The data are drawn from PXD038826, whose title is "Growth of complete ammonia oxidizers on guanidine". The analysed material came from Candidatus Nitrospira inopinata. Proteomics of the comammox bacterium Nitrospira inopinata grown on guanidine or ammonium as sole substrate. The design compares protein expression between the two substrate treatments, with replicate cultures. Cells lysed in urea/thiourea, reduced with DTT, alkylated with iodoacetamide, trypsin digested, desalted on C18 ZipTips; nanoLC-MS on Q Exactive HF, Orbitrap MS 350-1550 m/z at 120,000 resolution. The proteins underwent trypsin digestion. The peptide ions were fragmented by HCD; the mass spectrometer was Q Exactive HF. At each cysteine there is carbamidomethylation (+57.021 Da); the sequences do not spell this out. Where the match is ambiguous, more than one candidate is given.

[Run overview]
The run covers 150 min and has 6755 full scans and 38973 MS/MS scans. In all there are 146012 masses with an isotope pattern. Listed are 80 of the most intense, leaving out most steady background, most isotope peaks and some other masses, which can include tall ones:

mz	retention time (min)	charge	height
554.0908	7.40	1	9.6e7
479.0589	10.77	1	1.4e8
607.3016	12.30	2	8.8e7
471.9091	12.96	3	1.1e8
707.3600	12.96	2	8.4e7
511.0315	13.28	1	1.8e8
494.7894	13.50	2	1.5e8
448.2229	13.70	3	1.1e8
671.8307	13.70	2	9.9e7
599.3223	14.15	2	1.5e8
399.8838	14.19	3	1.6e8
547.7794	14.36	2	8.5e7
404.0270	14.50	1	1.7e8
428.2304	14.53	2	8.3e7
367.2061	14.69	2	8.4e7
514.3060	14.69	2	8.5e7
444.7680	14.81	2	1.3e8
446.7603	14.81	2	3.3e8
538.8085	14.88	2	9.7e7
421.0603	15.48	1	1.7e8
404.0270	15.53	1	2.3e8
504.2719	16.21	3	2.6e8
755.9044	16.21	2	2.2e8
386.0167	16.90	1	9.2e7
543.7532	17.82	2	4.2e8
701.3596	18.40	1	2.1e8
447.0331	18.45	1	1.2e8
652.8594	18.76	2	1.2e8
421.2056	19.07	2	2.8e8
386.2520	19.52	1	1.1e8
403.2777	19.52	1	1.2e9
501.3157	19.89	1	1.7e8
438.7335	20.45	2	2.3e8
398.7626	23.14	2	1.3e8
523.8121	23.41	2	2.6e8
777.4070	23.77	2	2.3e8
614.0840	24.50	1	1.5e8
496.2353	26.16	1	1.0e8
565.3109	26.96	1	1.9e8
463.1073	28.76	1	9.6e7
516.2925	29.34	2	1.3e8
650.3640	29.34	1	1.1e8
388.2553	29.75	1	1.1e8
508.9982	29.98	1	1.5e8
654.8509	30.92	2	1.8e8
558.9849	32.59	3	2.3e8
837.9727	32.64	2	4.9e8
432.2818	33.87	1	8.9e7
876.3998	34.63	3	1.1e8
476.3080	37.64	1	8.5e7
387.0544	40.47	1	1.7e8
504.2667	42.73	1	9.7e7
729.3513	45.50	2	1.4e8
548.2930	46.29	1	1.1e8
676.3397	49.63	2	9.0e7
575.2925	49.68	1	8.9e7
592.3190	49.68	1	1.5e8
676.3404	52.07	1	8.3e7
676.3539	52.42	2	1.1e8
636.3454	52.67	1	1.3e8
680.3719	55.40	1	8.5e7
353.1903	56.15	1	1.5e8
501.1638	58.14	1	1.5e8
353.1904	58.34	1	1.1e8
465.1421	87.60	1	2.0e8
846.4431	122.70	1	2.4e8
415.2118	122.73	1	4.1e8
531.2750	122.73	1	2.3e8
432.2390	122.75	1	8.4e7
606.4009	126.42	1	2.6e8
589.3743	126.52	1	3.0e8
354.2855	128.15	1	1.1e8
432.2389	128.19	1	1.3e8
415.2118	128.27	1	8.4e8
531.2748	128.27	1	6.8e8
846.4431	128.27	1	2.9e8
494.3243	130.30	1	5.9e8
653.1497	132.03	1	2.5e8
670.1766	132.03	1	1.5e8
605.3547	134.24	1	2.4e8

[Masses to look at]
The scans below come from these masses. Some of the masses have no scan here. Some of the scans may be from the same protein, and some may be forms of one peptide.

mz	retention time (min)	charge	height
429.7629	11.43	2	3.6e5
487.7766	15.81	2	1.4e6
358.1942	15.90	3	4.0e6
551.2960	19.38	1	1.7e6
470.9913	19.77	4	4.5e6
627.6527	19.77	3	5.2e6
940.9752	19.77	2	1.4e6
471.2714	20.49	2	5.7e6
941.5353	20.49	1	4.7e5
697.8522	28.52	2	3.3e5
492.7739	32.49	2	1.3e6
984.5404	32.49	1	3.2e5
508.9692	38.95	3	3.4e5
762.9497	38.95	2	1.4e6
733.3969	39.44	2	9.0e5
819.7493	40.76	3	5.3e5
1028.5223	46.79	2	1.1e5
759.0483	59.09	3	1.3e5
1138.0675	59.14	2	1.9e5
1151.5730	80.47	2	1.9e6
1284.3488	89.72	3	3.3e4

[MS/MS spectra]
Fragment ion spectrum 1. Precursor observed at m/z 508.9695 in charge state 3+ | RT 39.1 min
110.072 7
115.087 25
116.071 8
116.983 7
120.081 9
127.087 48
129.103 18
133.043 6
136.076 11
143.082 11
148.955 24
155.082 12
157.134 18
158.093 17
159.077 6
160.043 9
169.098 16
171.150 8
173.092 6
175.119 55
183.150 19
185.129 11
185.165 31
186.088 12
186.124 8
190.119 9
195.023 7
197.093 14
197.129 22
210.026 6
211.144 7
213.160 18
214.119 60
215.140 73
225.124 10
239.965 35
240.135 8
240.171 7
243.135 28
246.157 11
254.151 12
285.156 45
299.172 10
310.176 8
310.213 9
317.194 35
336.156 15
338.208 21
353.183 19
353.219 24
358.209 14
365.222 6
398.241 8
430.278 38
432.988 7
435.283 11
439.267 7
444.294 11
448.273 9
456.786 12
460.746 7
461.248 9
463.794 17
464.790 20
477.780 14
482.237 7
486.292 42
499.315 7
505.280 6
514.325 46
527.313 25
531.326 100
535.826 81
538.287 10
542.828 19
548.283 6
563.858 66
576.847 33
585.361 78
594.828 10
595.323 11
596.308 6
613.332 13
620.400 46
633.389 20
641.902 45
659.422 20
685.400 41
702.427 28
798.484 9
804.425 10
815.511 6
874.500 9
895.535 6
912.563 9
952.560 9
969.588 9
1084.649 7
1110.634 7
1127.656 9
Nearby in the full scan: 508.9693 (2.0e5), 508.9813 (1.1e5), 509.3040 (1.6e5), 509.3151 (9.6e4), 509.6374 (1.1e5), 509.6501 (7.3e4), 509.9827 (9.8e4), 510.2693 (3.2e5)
Peaks accounted for: 175.119 [y1 +R], 246.157 [y2 +A], 317.194 [y3 +A], 430.278 [y4 +L], 531.326 [y5 +T], 702.427 [y6 +K(carb)], 815.511 [y7 +I], 912.563 [y8 +P], 456.786 [y8(2+)], 969.588 [y9 +G], 1127.656 [y11 +SA], 214.119 [b2 +VN], 285.156 [b3 +A], 398.241 [b4 +I], 613.332 [b7 +SAG], 158.093 [y1-NH3], 685.400 [y6-NH3], 798.484 [y7-NH3], 895.535 [y8-NH3], 448.273 [y8-NH3(2+)], 952.560 [y9-NH3], 1110.634 [y11-NH3], 197.093 [b2-NH3], 595.323 [b7-H2O], 596.308 [b7-NH3], 186.124 [a2], 299.172 [internal NAI], 439.267 [internal GPIK(carb)]
ID: VNAISAGPIK(carb)TLAAR [90%]
Source protein: Enoyl-[acyl-carrier-protein] reductase [NADH] (fabI, A0A0S4KR41, Candidatus Nitrospira)

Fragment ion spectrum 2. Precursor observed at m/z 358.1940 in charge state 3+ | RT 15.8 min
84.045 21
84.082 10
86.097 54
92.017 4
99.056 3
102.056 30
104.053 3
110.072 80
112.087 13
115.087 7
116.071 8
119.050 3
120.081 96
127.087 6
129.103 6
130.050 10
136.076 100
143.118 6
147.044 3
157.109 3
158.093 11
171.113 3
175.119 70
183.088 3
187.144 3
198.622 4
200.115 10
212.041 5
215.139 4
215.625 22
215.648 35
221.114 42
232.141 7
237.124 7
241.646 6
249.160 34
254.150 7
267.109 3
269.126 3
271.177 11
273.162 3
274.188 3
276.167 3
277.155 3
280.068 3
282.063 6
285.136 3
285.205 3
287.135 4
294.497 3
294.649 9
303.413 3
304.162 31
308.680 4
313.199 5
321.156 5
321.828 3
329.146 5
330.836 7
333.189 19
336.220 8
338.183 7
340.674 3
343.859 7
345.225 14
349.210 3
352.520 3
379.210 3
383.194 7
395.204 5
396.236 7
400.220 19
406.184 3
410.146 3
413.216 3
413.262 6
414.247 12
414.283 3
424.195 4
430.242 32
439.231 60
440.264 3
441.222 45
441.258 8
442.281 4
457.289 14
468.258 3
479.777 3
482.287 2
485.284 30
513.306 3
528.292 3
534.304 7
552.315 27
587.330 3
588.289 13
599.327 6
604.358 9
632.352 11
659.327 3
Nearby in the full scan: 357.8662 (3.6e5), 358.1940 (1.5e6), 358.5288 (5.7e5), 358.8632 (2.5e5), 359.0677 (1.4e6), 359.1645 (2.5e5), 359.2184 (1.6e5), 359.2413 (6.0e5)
Peaks accounted for: 175.119 [y1 +R], 304.162 [y2 +E], 441.222 [y3 +H], 221.114 [y3(2+)], 588.289 [y4 +F], 294.649 [y4(2+)], 659.327 [y5 +A], 200.115 [b1 +(carb)-R], 313.199 [b2 +I], 414.247 [b3 +T], 485.284 [b4 +A], 632.352 [b5 +F], 157.109 [y1-H2O], 158.093 [y1-NH3], 287.135 [y2-NH3], 424.195 [y3-NH3], 396.236 [b3-H2O], 198.622 [b3-H2O(2+)], 468.258 [b4-NH3], 285.205 [a2], 457.289 [a4], 604.358 [a5], 352.520 [parent-NH3(3+)], 187.144 [internal IT-CO], 215.139 [internal IT], 267.109 [internal HE], 285.136 [internal FH], 84.045 [Imm-E-H2O], 86.097 [Imm-L/I], 102.056 [Imm-E], 110.072 [Imm-H], 112.087 [Imm-R-NH3], 120.081 [Imm-F]
ID: (carb)-RITAFHER [80%]; other [20%]
Source protein: Histidinol dehydrogenase (hisD, A0A0S4KP49, Candidatus Nitrospira), if the peptide is right

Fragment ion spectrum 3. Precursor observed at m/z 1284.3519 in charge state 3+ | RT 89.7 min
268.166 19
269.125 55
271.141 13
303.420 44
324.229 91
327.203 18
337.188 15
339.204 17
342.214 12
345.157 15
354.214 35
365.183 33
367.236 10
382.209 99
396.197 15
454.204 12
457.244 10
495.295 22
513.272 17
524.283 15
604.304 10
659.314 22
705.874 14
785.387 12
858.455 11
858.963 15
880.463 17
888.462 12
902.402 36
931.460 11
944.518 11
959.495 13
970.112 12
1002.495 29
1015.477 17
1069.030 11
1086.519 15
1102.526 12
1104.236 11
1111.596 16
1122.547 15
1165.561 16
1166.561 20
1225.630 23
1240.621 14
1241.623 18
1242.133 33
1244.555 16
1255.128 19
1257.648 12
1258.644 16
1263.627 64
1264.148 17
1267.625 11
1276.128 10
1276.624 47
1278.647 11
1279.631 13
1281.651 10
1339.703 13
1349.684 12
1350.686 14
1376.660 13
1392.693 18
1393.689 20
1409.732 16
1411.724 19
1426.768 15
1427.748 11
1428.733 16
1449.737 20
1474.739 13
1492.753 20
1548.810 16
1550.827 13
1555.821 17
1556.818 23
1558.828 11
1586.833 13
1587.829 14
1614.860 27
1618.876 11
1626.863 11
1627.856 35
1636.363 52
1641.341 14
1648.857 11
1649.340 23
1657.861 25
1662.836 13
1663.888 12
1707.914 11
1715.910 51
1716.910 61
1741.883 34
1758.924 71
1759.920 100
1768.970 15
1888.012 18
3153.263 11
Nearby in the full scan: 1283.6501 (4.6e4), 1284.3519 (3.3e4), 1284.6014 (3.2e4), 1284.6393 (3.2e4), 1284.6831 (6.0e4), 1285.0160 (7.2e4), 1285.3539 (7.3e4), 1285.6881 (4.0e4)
Peaks accounted for: no assignments
ID: unknown

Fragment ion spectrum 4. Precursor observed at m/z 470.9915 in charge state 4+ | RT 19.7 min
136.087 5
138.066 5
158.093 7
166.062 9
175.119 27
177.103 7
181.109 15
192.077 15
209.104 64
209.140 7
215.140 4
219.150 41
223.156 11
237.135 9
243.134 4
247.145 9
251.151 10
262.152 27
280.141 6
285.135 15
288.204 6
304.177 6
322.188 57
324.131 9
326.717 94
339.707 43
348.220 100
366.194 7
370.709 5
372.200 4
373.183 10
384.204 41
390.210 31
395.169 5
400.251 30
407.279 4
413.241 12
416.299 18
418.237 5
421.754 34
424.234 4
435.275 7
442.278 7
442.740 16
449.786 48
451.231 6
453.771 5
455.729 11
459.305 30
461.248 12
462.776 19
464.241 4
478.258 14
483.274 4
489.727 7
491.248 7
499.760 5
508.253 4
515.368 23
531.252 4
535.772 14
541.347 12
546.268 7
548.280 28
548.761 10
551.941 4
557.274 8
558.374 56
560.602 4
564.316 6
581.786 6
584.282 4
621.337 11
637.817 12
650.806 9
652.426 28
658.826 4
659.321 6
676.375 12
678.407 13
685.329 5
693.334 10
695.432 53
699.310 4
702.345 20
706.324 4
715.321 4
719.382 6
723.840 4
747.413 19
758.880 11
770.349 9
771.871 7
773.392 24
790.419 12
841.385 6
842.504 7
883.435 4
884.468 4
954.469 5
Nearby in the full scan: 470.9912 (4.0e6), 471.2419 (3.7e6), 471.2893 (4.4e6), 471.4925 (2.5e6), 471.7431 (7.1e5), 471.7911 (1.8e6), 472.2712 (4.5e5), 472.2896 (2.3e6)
Peaks accounted for: 175.119 [y1 +R], 262.152 [y2 +S], 390.210 [y3 +Q], 461.248 [y4 +A], 548.280 [y5 +S], 719.382 [y6 +K(carb)], 790.419 [y7 +A], 464.241 [y8(2+) +H], 499.760 [y9(2+) +A], 557.274 [y10(2+) +D], 659.321 [y12(2+) +GF], 723.840 [y13(2+) +E], 322.188 [b3 +LAH], 435.275 [b4 +I], 564.316 [b5 +E], 621.337 [b6 +G], 883.435 [b8 +FD], 954.469 [b9 +A], 546.268 [b10(2+) +H], 581.786 [b11(2+) +A], 158.093 [y1-NH3], 372.200 [y3-H2O], 373.183 [y3-NH3], 531.252 [y5-NH3], 773.392 [y7-NH3], 455.729 [y8-NH3(2+)], 491.248 [y9-NH3(2+)], 548.761 [y10-NH3(2+)], 650.806 [y12-NH3(2+)], 771.871 [y14-NH3(2+)], 304.177 [b3-H2O], 658.826 [b12-NH3(2+)], 407.279 [a4], 280.141 [internal AHA], 324.131 [internal DAH], 395.169 [internal DAHA], 451.231 [internal AHIE]
ID: LAHIEGFDAHAK(carb)SAQSR [90%]
Source protein: Histidinol dehydrogenase (hisD, A0A0S4KP49, Candidatus Nitrospira)

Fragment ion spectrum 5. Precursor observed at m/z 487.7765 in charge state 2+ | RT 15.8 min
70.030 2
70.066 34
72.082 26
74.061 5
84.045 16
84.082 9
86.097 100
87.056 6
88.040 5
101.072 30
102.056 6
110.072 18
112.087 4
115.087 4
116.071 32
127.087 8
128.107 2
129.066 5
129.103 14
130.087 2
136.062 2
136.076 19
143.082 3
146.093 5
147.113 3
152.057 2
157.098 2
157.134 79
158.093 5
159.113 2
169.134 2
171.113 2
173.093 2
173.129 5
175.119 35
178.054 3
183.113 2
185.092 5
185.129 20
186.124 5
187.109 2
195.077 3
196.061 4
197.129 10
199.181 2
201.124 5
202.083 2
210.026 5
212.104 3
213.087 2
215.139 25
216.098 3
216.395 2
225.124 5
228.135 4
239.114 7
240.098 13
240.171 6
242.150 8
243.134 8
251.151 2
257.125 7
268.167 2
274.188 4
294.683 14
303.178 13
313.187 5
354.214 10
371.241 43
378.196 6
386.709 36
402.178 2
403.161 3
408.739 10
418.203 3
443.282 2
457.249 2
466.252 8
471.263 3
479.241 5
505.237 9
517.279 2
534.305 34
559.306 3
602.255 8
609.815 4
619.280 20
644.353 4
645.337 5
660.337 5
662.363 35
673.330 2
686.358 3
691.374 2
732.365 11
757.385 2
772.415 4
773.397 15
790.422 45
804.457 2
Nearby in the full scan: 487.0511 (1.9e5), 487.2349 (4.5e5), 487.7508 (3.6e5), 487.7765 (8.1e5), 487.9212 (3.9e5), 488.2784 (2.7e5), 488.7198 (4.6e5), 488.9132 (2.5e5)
Peaks accounted for: 175.119 [y1 +R], 274.188 [y2 +V], 371.241 [y3 +P], 534.305 [y4 +Y], 662.363 [y5 +Q], 790.422 [y6 +Q], 185.129 [b2 +AI], 313.187 [b3 +Q], 158.093 [y1-NH3], 354.214 [y3-NH3], 517.279 [y4-NH3], 645.337 [y5-NH3], 773.397 [y6-NH3], 157.134 [a2], 169.134 [internal PV-CO], 197.129 [internal PV], 242.150 [internal IQ], 257.125 [internal QQ], 70.066 [Imm-P], 72.082 [Imm-V], 84.045 [Imm-Q-NH3], 86.097 [Imm-L/I], 101.072 [Imm-Q], 112.087 [Imm-R-NH3], 136.076 [Imm-Y]
ID: AIQQYPVR [99%]
Source protein: PilT-like protein (NITINOP_1043, A0A0S4KWM4, Candidatus Nitrospira)

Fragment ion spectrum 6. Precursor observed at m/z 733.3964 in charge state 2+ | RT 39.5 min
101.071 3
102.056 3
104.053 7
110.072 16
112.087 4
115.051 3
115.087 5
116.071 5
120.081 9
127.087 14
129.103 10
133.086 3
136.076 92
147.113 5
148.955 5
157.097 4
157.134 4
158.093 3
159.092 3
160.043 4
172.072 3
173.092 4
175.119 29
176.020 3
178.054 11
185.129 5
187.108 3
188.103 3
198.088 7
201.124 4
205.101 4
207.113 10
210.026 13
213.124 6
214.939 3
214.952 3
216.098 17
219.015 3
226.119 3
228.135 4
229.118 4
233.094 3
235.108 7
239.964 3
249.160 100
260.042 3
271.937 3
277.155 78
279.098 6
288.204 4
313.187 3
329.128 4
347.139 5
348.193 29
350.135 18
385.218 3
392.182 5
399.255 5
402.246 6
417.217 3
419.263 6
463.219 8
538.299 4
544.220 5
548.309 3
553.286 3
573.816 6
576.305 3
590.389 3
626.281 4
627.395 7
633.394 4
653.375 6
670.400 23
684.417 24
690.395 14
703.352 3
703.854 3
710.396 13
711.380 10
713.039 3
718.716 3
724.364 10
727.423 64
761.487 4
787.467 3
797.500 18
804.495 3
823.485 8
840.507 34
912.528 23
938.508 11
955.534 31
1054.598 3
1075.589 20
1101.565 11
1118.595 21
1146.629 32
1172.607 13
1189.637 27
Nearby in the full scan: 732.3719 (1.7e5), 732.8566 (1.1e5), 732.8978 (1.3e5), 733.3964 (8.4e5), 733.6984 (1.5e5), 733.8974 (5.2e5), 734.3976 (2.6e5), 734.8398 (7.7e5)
Peaks accounted for: 175.119 [y1 +R], 288.204 [y2 +I], 402.246 [y3 +N], 670.400 [y5 +PK(carb)], 727.423 [y6 +G], 840.507 [y7 +L], 955.534 [y8 +D], 1118.595 [y9 +Y], 1189.637 [y10 +A], 277.155 [b2 +YL], 348.193 [b3 +A], 626.281 [b5 +YD], 158.093 [y1-NH3], 385.218 [y3-NH3], 653.375 [y5-NH3], 710.396 [y6-NH3], 823.485 [y7-NH3], 938.508 [y8-NH3], 1101.565 [y9-NH3], 1172.607 [y10-NH3], 249.160 [a2], 157.134 [internal LA-CO], 185.129 [internal LA], 201.124 [internal DL-CO], 207.113 [internal AY-CO], 228.135 [internal NI], 229.118 [internal DL], 235.108 [internal AY], 279.098 [internal YD], 350.135 [internal AYD], 392.182 [internal YDL], 463.219 [internal LAYD], 112.087 [Imm-R-NH3], 136.076 [Imm-Y]
ID: YLAYDLGPK(carb)NIR [90%]
Source protein: Enoyl-[acyl-carrier-protein] reductase [NADH] (fabI, A0A0S4KR41, Candidatus Nitrospira)

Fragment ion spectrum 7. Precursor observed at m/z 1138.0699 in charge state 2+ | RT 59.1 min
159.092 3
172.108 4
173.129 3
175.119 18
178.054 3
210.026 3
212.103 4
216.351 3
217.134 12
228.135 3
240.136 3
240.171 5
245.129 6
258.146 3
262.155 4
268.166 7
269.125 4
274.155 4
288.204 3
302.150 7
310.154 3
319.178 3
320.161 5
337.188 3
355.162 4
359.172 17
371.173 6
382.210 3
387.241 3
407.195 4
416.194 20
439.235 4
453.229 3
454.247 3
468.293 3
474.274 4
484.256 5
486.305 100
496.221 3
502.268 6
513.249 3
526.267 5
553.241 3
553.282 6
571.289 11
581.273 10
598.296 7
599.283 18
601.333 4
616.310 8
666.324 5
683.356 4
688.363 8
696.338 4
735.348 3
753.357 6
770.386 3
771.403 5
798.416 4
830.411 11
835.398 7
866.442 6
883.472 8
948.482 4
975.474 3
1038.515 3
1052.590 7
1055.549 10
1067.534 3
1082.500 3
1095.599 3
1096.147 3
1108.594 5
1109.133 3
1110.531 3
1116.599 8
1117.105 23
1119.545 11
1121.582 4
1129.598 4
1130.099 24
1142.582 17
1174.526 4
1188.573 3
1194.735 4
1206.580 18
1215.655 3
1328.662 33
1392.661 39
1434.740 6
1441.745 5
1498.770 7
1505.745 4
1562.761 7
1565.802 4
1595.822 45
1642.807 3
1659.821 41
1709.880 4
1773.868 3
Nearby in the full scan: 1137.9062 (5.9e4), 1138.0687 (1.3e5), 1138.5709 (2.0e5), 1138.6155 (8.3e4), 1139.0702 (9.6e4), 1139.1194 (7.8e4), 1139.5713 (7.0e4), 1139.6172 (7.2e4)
Peaks accounted for: 175.119 [y1 +R], 288.204 [y2 +L], 486.305 [y4 +PT], 601.333 [y5 +D], 688.363 [y6 +S], 835.398 [y7 +M(ox)], 948.482 [y8 +I], 1119.545 [y10 +GN], 1206.580 [y11 +S], 1392.661 [y12 +W], 1505.745 [y13 +I], 1562.761 [y14 +G], 1659.821 [y15 +P], 830.411 [y15(2+)], 1773.868 [y16 +N], 258.146 [b3 +SLG], 502.268 [b5 +PF], 616.310 [b6 +N], 770.386 [b8 +PG], 883.472 [b9 +I], 468.293 [y4-H2O], 771.403 [y7-CH4SO], 1055.549 [y10-CH4SO], 1142.582 [y11-CH4SO], 1188.573 [y11-H2O], 1328.662 [y12-CH4SO], 1441.745 [y13-CH4SO], 1498.770 [y14-CH4SO], 1595.822 [y15-CH4SO], 1642.807 [y15-NH3], 798.416 [y15-CH4SO(2+)], 240.136 [b3-H2O], 337.188 [b4-H2O], 484.256 [b5-H2O], 598.296 [b6-H2O], 599.283 [b6-NH3], 696.338 [b7-NH3], 753.357 [b8-NH3], 866.442 [b9-NH3], 173.129 [a2], 474.274 [a5], 212.103 [internal NP], 217.134 [internal PF-CO], 228.135 [internal NI], 245.129 [internal PF], 268.166 [internal LGP], 269.125 [internal NPG], 302.150 [internal GPF], 359.172 [internal PFN], 382.210 [internal NPGI], 416.194 [internal GPFN], 454.247 [internal PGIW], 513.249 [internal PFNPG], 159.092 [Imm-W]
ID: SLGPFNPGIWSGNIM(ox)SDPTLR [99%]
Source protein: Putative Nitrite oxidoreductase, mebrane subunit (NITINOP_3303, A0A0S4KV42, Candidatus Nitrospira)

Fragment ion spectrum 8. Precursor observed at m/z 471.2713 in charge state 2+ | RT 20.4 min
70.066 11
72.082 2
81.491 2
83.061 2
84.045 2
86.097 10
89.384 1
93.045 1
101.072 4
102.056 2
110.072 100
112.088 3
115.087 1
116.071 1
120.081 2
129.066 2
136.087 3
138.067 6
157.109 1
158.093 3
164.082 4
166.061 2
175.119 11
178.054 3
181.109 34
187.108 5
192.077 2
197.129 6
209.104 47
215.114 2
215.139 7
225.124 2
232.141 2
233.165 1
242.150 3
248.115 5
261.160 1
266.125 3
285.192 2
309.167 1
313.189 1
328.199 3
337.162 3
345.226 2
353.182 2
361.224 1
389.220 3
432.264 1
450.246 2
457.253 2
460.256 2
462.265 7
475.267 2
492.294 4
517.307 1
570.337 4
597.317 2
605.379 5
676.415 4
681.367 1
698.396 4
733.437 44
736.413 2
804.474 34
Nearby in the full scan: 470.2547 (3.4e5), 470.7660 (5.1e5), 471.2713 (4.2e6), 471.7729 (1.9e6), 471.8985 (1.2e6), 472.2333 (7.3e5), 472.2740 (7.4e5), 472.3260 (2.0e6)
Peaks accounted for: 175.119 [y1 +R], 232.141 [y2 +G], 345.226 [y3 +L], 492.294 [y4 +F], 605.379 [y5 +L], 676.415 [y6 +A], 733.437 [y7 +G], 804.474 [y8 +A], 209.104 [b2 +HA], 266.125 [b3 +G], 337.162 [b4 +A], 450.246 [b5 +L], 597.317 [b6 +F], 157.109 [y1-H2O], 158.093 [y1-NH3], 215.114 [y2-NH3], 328.199 [y3-NH3], 475.267 [y4-NH3], 248.115 [b3-H2O], 181.109 [a2], 309.167 [a4], 462.265 [parent-H2O(2+)], 101.072 [internal AG-CO], 129.066 [internal AG], 233.165 [internal LF-CO], 242.150 [internal GAL], 261.160 [internal LF], 313.189 [internal AGAL], 389.220 [internal GALF], 86.097 [Imm-L/I], 110.072 [Imm-H], 112.088 [Imm-R-NH3], 120.081 [Imm-F]
ID: HAGALFLGR [99%]
Source protein: Histidinol dehydrogenase (hisD, A0A0S4KP49, Candidatus Nitrospira)

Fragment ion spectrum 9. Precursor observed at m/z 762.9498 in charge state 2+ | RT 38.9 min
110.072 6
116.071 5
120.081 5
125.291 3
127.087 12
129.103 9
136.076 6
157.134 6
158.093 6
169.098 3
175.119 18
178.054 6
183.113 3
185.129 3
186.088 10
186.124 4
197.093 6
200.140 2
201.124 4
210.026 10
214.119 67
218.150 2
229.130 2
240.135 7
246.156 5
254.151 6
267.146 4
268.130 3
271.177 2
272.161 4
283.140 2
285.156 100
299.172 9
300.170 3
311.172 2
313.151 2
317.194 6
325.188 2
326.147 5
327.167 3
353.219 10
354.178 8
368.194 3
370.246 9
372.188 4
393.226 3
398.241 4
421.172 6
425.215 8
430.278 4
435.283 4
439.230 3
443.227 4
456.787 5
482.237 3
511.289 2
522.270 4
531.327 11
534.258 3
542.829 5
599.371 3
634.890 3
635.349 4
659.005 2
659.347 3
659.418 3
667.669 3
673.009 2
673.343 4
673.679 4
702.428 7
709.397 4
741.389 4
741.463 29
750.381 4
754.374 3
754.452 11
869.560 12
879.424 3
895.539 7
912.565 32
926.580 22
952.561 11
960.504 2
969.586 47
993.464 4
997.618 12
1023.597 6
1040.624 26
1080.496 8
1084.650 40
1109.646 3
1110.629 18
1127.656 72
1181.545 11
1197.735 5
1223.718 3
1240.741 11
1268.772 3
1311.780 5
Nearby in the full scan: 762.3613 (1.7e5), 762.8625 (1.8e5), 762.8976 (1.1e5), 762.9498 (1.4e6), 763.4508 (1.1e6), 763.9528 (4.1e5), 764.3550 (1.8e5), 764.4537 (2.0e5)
Same neutral mass as scan 1, at another charge and at about the same time. Recurring here: scan 1's y3, y4, y5, y6, y8, y8(2+), y9 and y11.
Peaks accounted for: 175.119 [y1 +R], 246.156 [y2 +A], 317.194 [y3 +A], 430.278 [y4 +L], 531.327 [y5 +T], 702.428 [y6 +K(carb)], 912.565 [y8 +PI], 456.787 [y8(2+)], 969.586 [y9 +G], 1040.624 [y10 +A], 1127.656 [y11 +S], 1240.741 [y12 +I], 1311.780 [y13 +A], 214.119 [b2 +VN], 285.156 [b3 +A], 398.241 [b4 +I], 158.093 [y1-NH3], 229.130 [y2-NH3], 300.170 [y3-NH3], 895.539 [y8-NH3], 952.561 [y9-NH3], 1023.597 [y10-NH3], 1109.646 [y11-H2O], 1110.629 [y11-NH3], 1223.718 [y12-NH3], 197.093 [b2-NH3], 267.146 [b3-H2O], 268.130 [b3-NH3], 186.124 [a2], 370.246 [a4], 157.134 [internal AI-CO], 183.113 [internal IS-H2O], 185.129 [internal AI], 186.088 [internal NA], 201.124 [internal IS], 254.151 [internal AIS-H2O], 272.161 [internal AIS], 299.172 [internal NAI], 313.151 [internal SAGP]
ID: VNAISAGPIK(carb)TLAAR [90%]
Source protein: Enoyl-[acyl-carrier-protein] reductase [NADH] (fabI, A0A0S4KR41, Candidatus Nitrospira)

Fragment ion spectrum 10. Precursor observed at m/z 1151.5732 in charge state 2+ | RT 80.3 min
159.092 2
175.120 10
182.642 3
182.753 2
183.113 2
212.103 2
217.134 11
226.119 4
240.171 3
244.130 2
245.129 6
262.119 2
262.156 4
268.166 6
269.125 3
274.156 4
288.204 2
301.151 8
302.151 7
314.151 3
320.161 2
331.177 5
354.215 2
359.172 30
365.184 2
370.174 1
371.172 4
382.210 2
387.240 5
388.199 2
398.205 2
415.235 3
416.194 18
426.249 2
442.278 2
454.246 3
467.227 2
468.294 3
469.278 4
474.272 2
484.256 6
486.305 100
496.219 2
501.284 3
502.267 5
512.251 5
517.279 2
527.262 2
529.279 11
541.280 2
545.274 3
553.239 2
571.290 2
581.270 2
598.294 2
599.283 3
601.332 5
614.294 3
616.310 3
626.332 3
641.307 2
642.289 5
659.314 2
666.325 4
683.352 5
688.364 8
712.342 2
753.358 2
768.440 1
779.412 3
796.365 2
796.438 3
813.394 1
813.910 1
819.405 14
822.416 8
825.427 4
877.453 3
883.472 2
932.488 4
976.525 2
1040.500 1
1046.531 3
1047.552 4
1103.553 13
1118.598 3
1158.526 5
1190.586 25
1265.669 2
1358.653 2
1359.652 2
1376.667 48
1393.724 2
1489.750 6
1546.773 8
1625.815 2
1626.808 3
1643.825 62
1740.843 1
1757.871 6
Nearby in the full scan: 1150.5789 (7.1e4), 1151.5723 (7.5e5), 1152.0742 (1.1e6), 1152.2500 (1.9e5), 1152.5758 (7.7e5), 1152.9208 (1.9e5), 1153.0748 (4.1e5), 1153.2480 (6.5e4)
Against scan 7, this peptide measures about 27.01 Da heavier. Shared peaks include that scan's y1, y2, y4, y5 and y6.
Peaks accounted for: 175.120 [y1 +R], 288.204 [y2 +L], 486.305 [y4 +PT], 601.332 [y5 +D], 688.364 [y6 +S], 819.405 [y7 +M], 932.488 [y8 +I], 1046.531 [y9 +N], 1103.553 [y10 +G], 1190.586 [y11 +S], 1376.667 [y12 +W], 1489.750 [y13 +I], 1546.773 [y14 +G], 1643.825 [y15 +P], 822.416 [y15(2+)], 1757.871 [y16 +N], 244.130 [b2 +(carb)-SL], 301.151 [b3 +G], 398.205 [b4 +P], 545.274 [b5 +F], 659.314 [b6 +N], 813.394 [b8 +PG], 468.294 [y4-H2O], 469.278 [y4-NH3], 1358.653 [y12-H2O], 1359.652 [y12-NH3], 1625.815 [y15-H2O], 1626.808 [y15-NH3], 813.910 [y15-NH3(2+)], 1740.843 [y16-NH3], 226.119 [b2-H2O], 527.262 [b5-H2O], 641.307 [b6-H2O], 642.289 [b6-NH3], 796.365 [b8-NH3], 517.279 [a5], 212.103 [internal NP], 217.134 [internal PF-CO], 245.129 [internal PF], 262.119 [internal FN], 268.166 [internal LGP], 269.125 [internal NPG], 302.151 [internal GPF], 359.172 [internal PFN], 382.210 [internal NPGI], 415.235 [internal LGPF], 416.194 [internal GPFN], 454.246 [internal PGIW], 541.280 [internal PGIWS], 626.332 [internal PFNPGI], 159.092 [Imm-W]
ID: (carb)-SLGPFNPGIWSGNIMSDPTLR [80%]; other [20%]
Source protein: Putative Nitrite oxidoreductase, mebrane subunit (NITINOP_3303, A0A0S4KV42, Candidatus Nitrospira), if the peptide is right

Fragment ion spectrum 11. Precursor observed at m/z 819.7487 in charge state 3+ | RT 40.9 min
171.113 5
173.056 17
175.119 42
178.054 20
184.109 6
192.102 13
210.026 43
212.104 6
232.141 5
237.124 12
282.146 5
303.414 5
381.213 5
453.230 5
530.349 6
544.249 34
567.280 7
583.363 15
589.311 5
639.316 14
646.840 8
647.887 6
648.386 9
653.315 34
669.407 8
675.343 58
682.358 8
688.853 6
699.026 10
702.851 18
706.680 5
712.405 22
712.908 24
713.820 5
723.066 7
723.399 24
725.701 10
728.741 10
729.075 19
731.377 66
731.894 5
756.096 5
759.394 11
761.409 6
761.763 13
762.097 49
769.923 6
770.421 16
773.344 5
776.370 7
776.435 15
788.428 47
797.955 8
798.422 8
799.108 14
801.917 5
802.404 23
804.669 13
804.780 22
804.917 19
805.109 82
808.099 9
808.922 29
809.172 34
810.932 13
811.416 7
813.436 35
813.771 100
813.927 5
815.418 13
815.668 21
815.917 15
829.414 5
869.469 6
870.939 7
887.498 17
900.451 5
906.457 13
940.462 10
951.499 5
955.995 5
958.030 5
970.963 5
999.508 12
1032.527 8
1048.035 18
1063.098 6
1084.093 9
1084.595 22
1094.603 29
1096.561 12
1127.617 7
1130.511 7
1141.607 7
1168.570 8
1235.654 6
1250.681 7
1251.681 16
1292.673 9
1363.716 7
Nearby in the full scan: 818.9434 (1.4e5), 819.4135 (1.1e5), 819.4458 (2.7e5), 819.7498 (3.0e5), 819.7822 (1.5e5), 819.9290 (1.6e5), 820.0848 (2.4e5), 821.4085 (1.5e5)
Peaks accounted for: 175.119 [y1 +R], 675.343 [y7], 788.428 [y8 +L], 887.498 [y9 +V], 1235.654 [y12 +PNH], 1292.673 [y13 +G], 646.840 [y13(2+)], 1363.716 [y14 +A], 682.358 [y14(2+)], 731.894 [y15(2+) +V], 870.939 [y17(2+) +DY], 906.457 [y18(2+) +A], 955.995 [y19(2+) +V], 999.508 [y20(2+) +S], 1048.035 [y21(2+) +P], 699.026 [y21(3+)], 1096.561 [y22(2+) +P], 731.377 [y22(3+)], 770.421 [y8-H2O], 804.917 [y16-NH3(2+)], 776.370 [b15-H2O(2+)], 237.124 [a2], 282.146 [internal PPS], 381.213 [internal PPSV], 567.280 [internal PPSVAD]
ID: YTPPSVADYVAGPNHVLPTGSSAR selected as M+1 [99%]
Source protein: Histidinol dehydrogenase (hisD, A0A0S4KP49, Candidatus Nitrospira)

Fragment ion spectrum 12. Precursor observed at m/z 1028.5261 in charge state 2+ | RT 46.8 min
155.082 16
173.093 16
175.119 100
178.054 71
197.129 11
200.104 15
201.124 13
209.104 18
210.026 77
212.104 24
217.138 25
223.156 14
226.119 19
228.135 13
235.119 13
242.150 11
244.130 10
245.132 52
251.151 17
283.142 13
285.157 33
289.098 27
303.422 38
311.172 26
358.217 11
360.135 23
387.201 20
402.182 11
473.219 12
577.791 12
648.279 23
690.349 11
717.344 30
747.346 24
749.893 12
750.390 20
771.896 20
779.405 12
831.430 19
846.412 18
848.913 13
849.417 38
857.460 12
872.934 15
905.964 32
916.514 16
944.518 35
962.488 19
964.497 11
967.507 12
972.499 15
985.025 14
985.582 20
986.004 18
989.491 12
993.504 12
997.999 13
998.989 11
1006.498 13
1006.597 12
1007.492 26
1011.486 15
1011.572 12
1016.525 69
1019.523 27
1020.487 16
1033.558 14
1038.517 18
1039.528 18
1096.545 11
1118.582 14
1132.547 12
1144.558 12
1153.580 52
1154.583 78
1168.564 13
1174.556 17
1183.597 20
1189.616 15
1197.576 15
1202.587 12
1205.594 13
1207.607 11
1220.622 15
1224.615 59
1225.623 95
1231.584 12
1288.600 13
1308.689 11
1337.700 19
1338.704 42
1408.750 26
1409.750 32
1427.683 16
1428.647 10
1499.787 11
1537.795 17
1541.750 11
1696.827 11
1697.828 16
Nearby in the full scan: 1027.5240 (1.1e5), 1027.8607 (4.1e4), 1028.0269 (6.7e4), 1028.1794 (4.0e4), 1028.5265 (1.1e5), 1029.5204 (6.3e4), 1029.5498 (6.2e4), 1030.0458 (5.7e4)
Peaks accounted for: 175.119 [y1 +R], 387.201 [y3 +PD], 648.279 [y5 +CT], 747.346 [y6 +V], 846.412 [y7 +V], 1016.525 [y9 +GL], 1153.580 [y10 +H], 1224.615 [y11 +A], 1337.700 [y12 +I], 1408.750 [y13 +A], 1696.827 [y15 +CQ], 848.913 [y15(2+)], 245.132 [b2 +ML], 358.217 [b3 +I], 717.344 [b6 +CQA], 1038.517 [b9 +IAH], 217.138 [a2], 360.135 [internal CQA], 402.182 [internal ICQ], 473.219 [internal ICQA], 849.417 [y15(2+)+i], 1039.528 [b9+i], 1154.583 [y10+i], 1225.623 [y11+i], 1338.704 [y12+i], 1409.750 [y13+i], 1697.828 [y15+i]
ID: MLICQAIAHGLVVCTPDR selected as M+2 [90%]; MLICQ(deam)AIAHGLVVCTPDR selected as M+1 [5%]
Source protein: PilT-like protein (NITINOP_1043, A0A0S4KWM4, Candidatus Nitrospira)

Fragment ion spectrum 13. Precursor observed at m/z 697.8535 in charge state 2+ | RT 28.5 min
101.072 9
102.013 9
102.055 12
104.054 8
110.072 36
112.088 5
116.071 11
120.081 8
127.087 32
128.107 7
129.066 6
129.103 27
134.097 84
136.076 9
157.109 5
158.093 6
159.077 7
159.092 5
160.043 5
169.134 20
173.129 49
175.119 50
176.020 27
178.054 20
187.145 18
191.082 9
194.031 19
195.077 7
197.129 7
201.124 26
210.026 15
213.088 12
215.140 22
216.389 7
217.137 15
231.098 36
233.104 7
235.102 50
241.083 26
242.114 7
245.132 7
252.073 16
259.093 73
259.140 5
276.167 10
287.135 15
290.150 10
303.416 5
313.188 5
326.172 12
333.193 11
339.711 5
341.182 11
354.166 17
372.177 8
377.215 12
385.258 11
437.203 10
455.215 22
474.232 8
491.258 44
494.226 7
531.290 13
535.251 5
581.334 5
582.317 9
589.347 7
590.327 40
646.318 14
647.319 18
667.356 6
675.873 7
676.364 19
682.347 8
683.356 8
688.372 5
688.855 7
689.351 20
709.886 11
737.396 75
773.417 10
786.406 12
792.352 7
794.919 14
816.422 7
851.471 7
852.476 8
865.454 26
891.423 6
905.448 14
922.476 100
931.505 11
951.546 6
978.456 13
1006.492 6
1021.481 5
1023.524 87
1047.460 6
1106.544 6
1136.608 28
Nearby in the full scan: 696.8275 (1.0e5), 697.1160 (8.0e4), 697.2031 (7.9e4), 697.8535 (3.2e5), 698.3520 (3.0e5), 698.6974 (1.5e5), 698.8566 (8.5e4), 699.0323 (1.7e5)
Peaks accounted for: 175.119 [y1 +R], 276.167 [y2 +T], 377.215 [y3 +T], 491.258 [y4 +N], 590.327 [y5 +V], 737.396 [y6 +F], 865.454 [y7 +Q], 922.476 [y8 +G], 1023.524 [y9 +T], 1136.608 [y10 +L], 259.093 [b2 +EE], 372.177 [b3 +L], 157.109 [y1-H2O], 158.093 [y1-NH3], 259.140 [y2-NH3], 474.232 [y4-NH3], 905.448 [y8-NH3], 1006.492 [y9-NH3], 241.083 [b2-H2O], 354.166 [b3-H2O], 455.215 [b4-H2O], 102.055 [a1], 231.098 [a2], 159.077 [internal TG], 187.145 [internal LT-CO], 197.129 [internal LT-H2O], 215.140 [internal LT], 287.135 [internal TGQ], 101.072 [Imm-Q], 112.088 [Imm-R-NH3], 120.081 [Imm-F]
ID: EELTGQFVNTTR [99%]
Source protein: Enoyl-[acyl-carrier-protein] reductase [NADH] (fabI, A0A0S4KR41, Candidatus Nitrospira)

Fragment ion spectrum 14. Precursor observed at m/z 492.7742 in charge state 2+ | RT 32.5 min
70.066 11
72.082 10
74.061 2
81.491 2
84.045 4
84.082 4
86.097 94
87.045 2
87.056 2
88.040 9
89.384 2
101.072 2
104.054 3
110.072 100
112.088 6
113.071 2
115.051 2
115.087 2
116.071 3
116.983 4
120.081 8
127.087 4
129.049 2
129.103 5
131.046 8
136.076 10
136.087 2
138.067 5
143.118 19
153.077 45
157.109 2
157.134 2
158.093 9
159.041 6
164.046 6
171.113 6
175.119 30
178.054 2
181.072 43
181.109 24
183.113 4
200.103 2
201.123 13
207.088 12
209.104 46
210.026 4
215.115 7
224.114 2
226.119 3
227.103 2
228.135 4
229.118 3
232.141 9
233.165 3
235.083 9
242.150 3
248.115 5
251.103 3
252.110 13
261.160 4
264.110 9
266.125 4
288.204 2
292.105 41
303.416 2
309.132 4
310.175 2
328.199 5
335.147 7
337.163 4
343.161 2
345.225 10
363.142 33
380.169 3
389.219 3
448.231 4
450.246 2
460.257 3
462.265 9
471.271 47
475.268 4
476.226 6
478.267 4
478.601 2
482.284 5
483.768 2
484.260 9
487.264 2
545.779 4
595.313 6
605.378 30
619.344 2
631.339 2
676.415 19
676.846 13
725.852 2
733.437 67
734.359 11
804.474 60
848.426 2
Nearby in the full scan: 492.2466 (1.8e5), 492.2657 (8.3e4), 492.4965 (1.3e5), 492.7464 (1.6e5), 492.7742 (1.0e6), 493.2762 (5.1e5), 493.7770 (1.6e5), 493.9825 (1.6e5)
Against scan 8, the neutral mass is about 43.01 Da heavier. The peaks in common include that scan's y1, y2, y3, y5, y6, y7 and y8. Shifted by that mass: that scan's b2 to 252.110, b3 to 309.132, b4 to 380.169.
Peaks accounted for: 175.119 [y1 +R], 232.141 [y2 +G], 345.225 [y3 +L], 605.378 [y5 +LF], 676.415 [y6 +A], 733.437 [y7 +G], 804.474 [y8 +A], 181.072 [b1 +(carb)-H], 252.110 [b2 +A], 309.132 [b3 +G], 380.169 [b4 +A], 157.109 [y1-H2O], 158.093 [y1-NH3], 215.115 [y2-NH3], 328.199 [y3-NH3], 475.268 [y4-NH3], 153.077 [a1], 224.114 [a2], 483.768 [parent-H2O(2+)], 484.260 [parent-NH3(2+)], 143.118 [internal LG-CO], 171.113 [internal LG], 200.103 [internal AGA], 233.165 [internal LF-CO], 242.150 [internal GAL], 261.160 [internal LF], 389.219 [internal GALF], 86.097 [Imm-L/I], 110.072 [Imm-H], 112.088 [Imm-R-NH3], 120.081 [Imm-F]
ID: (carb)-HAGALFLGR [85%]; other [15%]
Source protein: Histidinol dehydrogenase (hisD, A0A0S4KP49, Candidatus Nitrospira)

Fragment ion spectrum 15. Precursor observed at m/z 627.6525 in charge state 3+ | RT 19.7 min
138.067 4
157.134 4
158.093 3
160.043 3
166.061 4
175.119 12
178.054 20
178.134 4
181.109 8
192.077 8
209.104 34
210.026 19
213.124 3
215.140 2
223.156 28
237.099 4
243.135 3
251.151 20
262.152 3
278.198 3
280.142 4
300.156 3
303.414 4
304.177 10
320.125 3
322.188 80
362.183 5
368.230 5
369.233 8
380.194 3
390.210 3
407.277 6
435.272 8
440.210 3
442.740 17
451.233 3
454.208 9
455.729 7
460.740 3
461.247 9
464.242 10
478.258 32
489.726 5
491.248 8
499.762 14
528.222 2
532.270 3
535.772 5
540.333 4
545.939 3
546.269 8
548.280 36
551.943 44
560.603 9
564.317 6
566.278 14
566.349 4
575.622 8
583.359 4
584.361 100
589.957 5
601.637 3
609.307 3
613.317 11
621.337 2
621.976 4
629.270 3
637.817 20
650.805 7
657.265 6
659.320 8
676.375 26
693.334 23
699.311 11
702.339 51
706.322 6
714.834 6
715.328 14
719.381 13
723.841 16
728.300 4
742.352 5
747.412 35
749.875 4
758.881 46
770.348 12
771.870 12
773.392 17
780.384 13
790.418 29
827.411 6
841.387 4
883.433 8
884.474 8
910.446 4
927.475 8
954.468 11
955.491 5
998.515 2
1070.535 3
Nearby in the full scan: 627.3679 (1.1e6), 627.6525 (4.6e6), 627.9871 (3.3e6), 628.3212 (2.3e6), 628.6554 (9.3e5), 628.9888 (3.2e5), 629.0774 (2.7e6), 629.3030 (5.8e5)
The same neutral mass as scan 4, at another charge and at about the same time. The peaks in common include scan 4's y4, y5, y6, y7, y8(2+), y9(2+), y12(2+) and y13(2+).
Peaks accounted for: 175.119 [y1 +R], 262.152 [y2 +S], 390.210 [y3 +Q], 461.247 [y4 +A], 548.280 [y5 +S], 719.381 [y6 +K(carb)], 790.418 [y7 +A], 927.475 [y8 +H], 464.242 [y8(2+)], 998.515 [y9 +A], 499.762 [y9(2+)], 659.320 [y12(2+) +GFD], 723.841 [y13(2+) +E], 780.384 [y14(2+) +I], 566.278 [y15(3+) +H], 589.957 [y16(3+) +A], 322.188 [b3 +LAH], 435.272 [b4 +I], 564.317 [b5 +E], 621.337 [b6 +G], 883.433 [b8 +FD], 954.468 [b9 +A], 546.269 [b10(2+) +H], 158.093 [y1-NH3], 773.392 [y7-NH3], 910.446 [y8-NH3], 455.729 [y8-NH3(2+)], 491.248 [y9-NH3(2+)], 650.805 [y12-NH3(2+)], 714.834 [y13-H2O(2+)], 715.328 [y13-NH3(2+)], 771.870 [y14-NH3(2+)], 304.177 [b3-H2O], 157.134 [a2], 407.277 [a4], 621.976 [parent-NH3(3+)], 280.142 [internal AHA], 300.156 [internal IEG], 320.125 [internal GFD], 362.183 [internal HIE-H2O], 380.194 [internal HIE], 451.233 [internal AHIE]
ID: LAHIEGFDAHAK(carb)SAQSR [90%]
Source protein: Histidinol dehydrogenase (hisD, A0A0S4KP49, Candidatus Nitrospira)

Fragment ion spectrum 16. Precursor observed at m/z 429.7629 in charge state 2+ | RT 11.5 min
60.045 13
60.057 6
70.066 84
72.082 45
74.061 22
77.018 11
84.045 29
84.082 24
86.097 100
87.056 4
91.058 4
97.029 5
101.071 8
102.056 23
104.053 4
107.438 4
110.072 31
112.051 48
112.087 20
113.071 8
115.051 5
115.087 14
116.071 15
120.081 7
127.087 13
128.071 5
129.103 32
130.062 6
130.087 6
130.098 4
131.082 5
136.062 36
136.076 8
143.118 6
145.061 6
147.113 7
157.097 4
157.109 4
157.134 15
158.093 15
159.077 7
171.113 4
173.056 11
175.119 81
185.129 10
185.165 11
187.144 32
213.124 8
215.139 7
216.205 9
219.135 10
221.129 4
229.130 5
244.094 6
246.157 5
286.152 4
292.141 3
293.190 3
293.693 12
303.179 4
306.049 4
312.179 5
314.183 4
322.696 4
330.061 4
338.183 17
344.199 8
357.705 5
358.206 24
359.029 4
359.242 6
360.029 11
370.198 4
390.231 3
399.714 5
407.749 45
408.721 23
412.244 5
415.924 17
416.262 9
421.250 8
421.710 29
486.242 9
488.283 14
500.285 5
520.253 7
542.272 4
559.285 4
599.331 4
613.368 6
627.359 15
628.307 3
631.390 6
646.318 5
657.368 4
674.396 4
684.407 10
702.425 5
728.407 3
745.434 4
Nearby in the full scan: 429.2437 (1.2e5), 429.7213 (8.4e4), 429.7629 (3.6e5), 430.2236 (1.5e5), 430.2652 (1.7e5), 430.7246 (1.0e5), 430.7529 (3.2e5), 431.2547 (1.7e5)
Peaks accounted for: 175.119 [y1 +R], 246.157 [y2 +A], 416.262 [y4 +AV], 674.396 [y6 +SK(carb)], 745.434 [y7 +A], 185.129 [b2 +IA], 613.368 [b6], 684.407 [b7 +A], 157.109 [y1-H2O], 158.093 [y1-NH3], 229.130 [y2-NH3], 657.368 [y6-NH3], 728.407 [y7-NH3], 157.134 [a2], 421.250 [parent-NH3(2+)], 60.045 [Imm-S], 72.082 [Imm-V], 86.097 [Imm-L/I], 112.087 [Imm-R-NH3]
ID: IASK(carb)AVAR [30%]; other [70%]
Source protein: Histidinol dehydrogenase (hisD, A0A0S4KP49, Candidatus Nitrospira), if the peptide is right

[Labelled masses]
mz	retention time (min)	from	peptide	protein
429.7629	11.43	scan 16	IASK(carb)AVAR (only a guess)	hisD, if the peptide is right
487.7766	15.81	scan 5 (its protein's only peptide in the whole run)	AIQQYPVR	PilT-like protein (A0A0S4KWM4) (rests on one peptide)
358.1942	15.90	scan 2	(carb)-RITAFHER (uncertain)	hisD, if the peptide is right
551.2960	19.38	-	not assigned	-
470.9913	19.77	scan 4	LAHIEGFDAHAK(carb)SAQSR	hisD
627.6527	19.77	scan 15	LAHIEGFDAHAK(carb)SAQSR	hisD
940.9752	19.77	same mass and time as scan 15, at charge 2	LAHIEGFDAHAK(carb)SAQSR	hisD
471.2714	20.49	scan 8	HAGALFLGR	hisD
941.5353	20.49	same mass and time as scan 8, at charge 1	HAGALFLGR	hisD
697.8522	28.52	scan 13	EELTGQFVNTTR	fabI
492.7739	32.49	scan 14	(carb)-HAGALFLGR	hisD
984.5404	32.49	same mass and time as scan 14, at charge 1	(carb)-HAGALFLGR	hisD
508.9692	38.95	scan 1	VNAISAGPIK(carb)TLAAR	fabI
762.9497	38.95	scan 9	VNAISAGPIK(carb)TLAAR	fabI
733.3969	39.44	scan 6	YLAYDLGPK(carb)NIR	fabI
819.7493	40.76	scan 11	YTPPSVADYVAGPNHVLPTGSSAR selected as M+1	hisD
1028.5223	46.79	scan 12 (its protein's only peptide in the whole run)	MLICQAIAHGLVVCTPDR selected as M+2	PilT-like protein (A0A0S4KWM4) (rests on one peptide)
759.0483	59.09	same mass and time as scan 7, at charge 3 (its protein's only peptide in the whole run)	SLGPFNPGIWSGNIM(ox)SDPTLR	Putative Nitrite oxidoreductase, mebrane subunit (A0A0S4KV42) (rests on one peptide)
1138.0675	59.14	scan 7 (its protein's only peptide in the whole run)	SLGPFNPGIWSGNIM(ox)SDPTLR	Putative Nitrite oxidoreductase, mebrane subunit (A0A0S4KV42) (rests on one peptide)
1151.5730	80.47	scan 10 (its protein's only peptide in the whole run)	(carb)-SLGPFNPGIWSGNIMSDPTLR (uncertain)	Putative Nitrite oxidoreductase, mebrane subunit (A0A0S4KV42), if the peptide is right (rests on one peptide)
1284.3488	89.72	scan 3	not assigned	-

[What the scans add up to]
- Scans 1, 6, 9 and 13: 3 peptides of Enoyl-[acyl-carrier-protein] reductase [NADH] (fabI, A0A0S4KR41, Candidatus Nitrospira). These scans cover residues 97-108 and 170-196 of its 259 residues.
- Scans 4, 8, 11, 14 and 15: 3 peptides of Histidinol dehydrogenase (hisD, A0A0S4KP49, Candidatus Nitrospira). These scans cover residues 343-375 and 409-425 of its 427 residues. Scans 2 and 16 may belong here too.
- Scans 5 and 12: 2 peptides of PilT-like protein (NITINOP_1043, A0A0S4KWM4, Candidatus Nitrospira). These scans cover residues 102-127 of its 130 residues.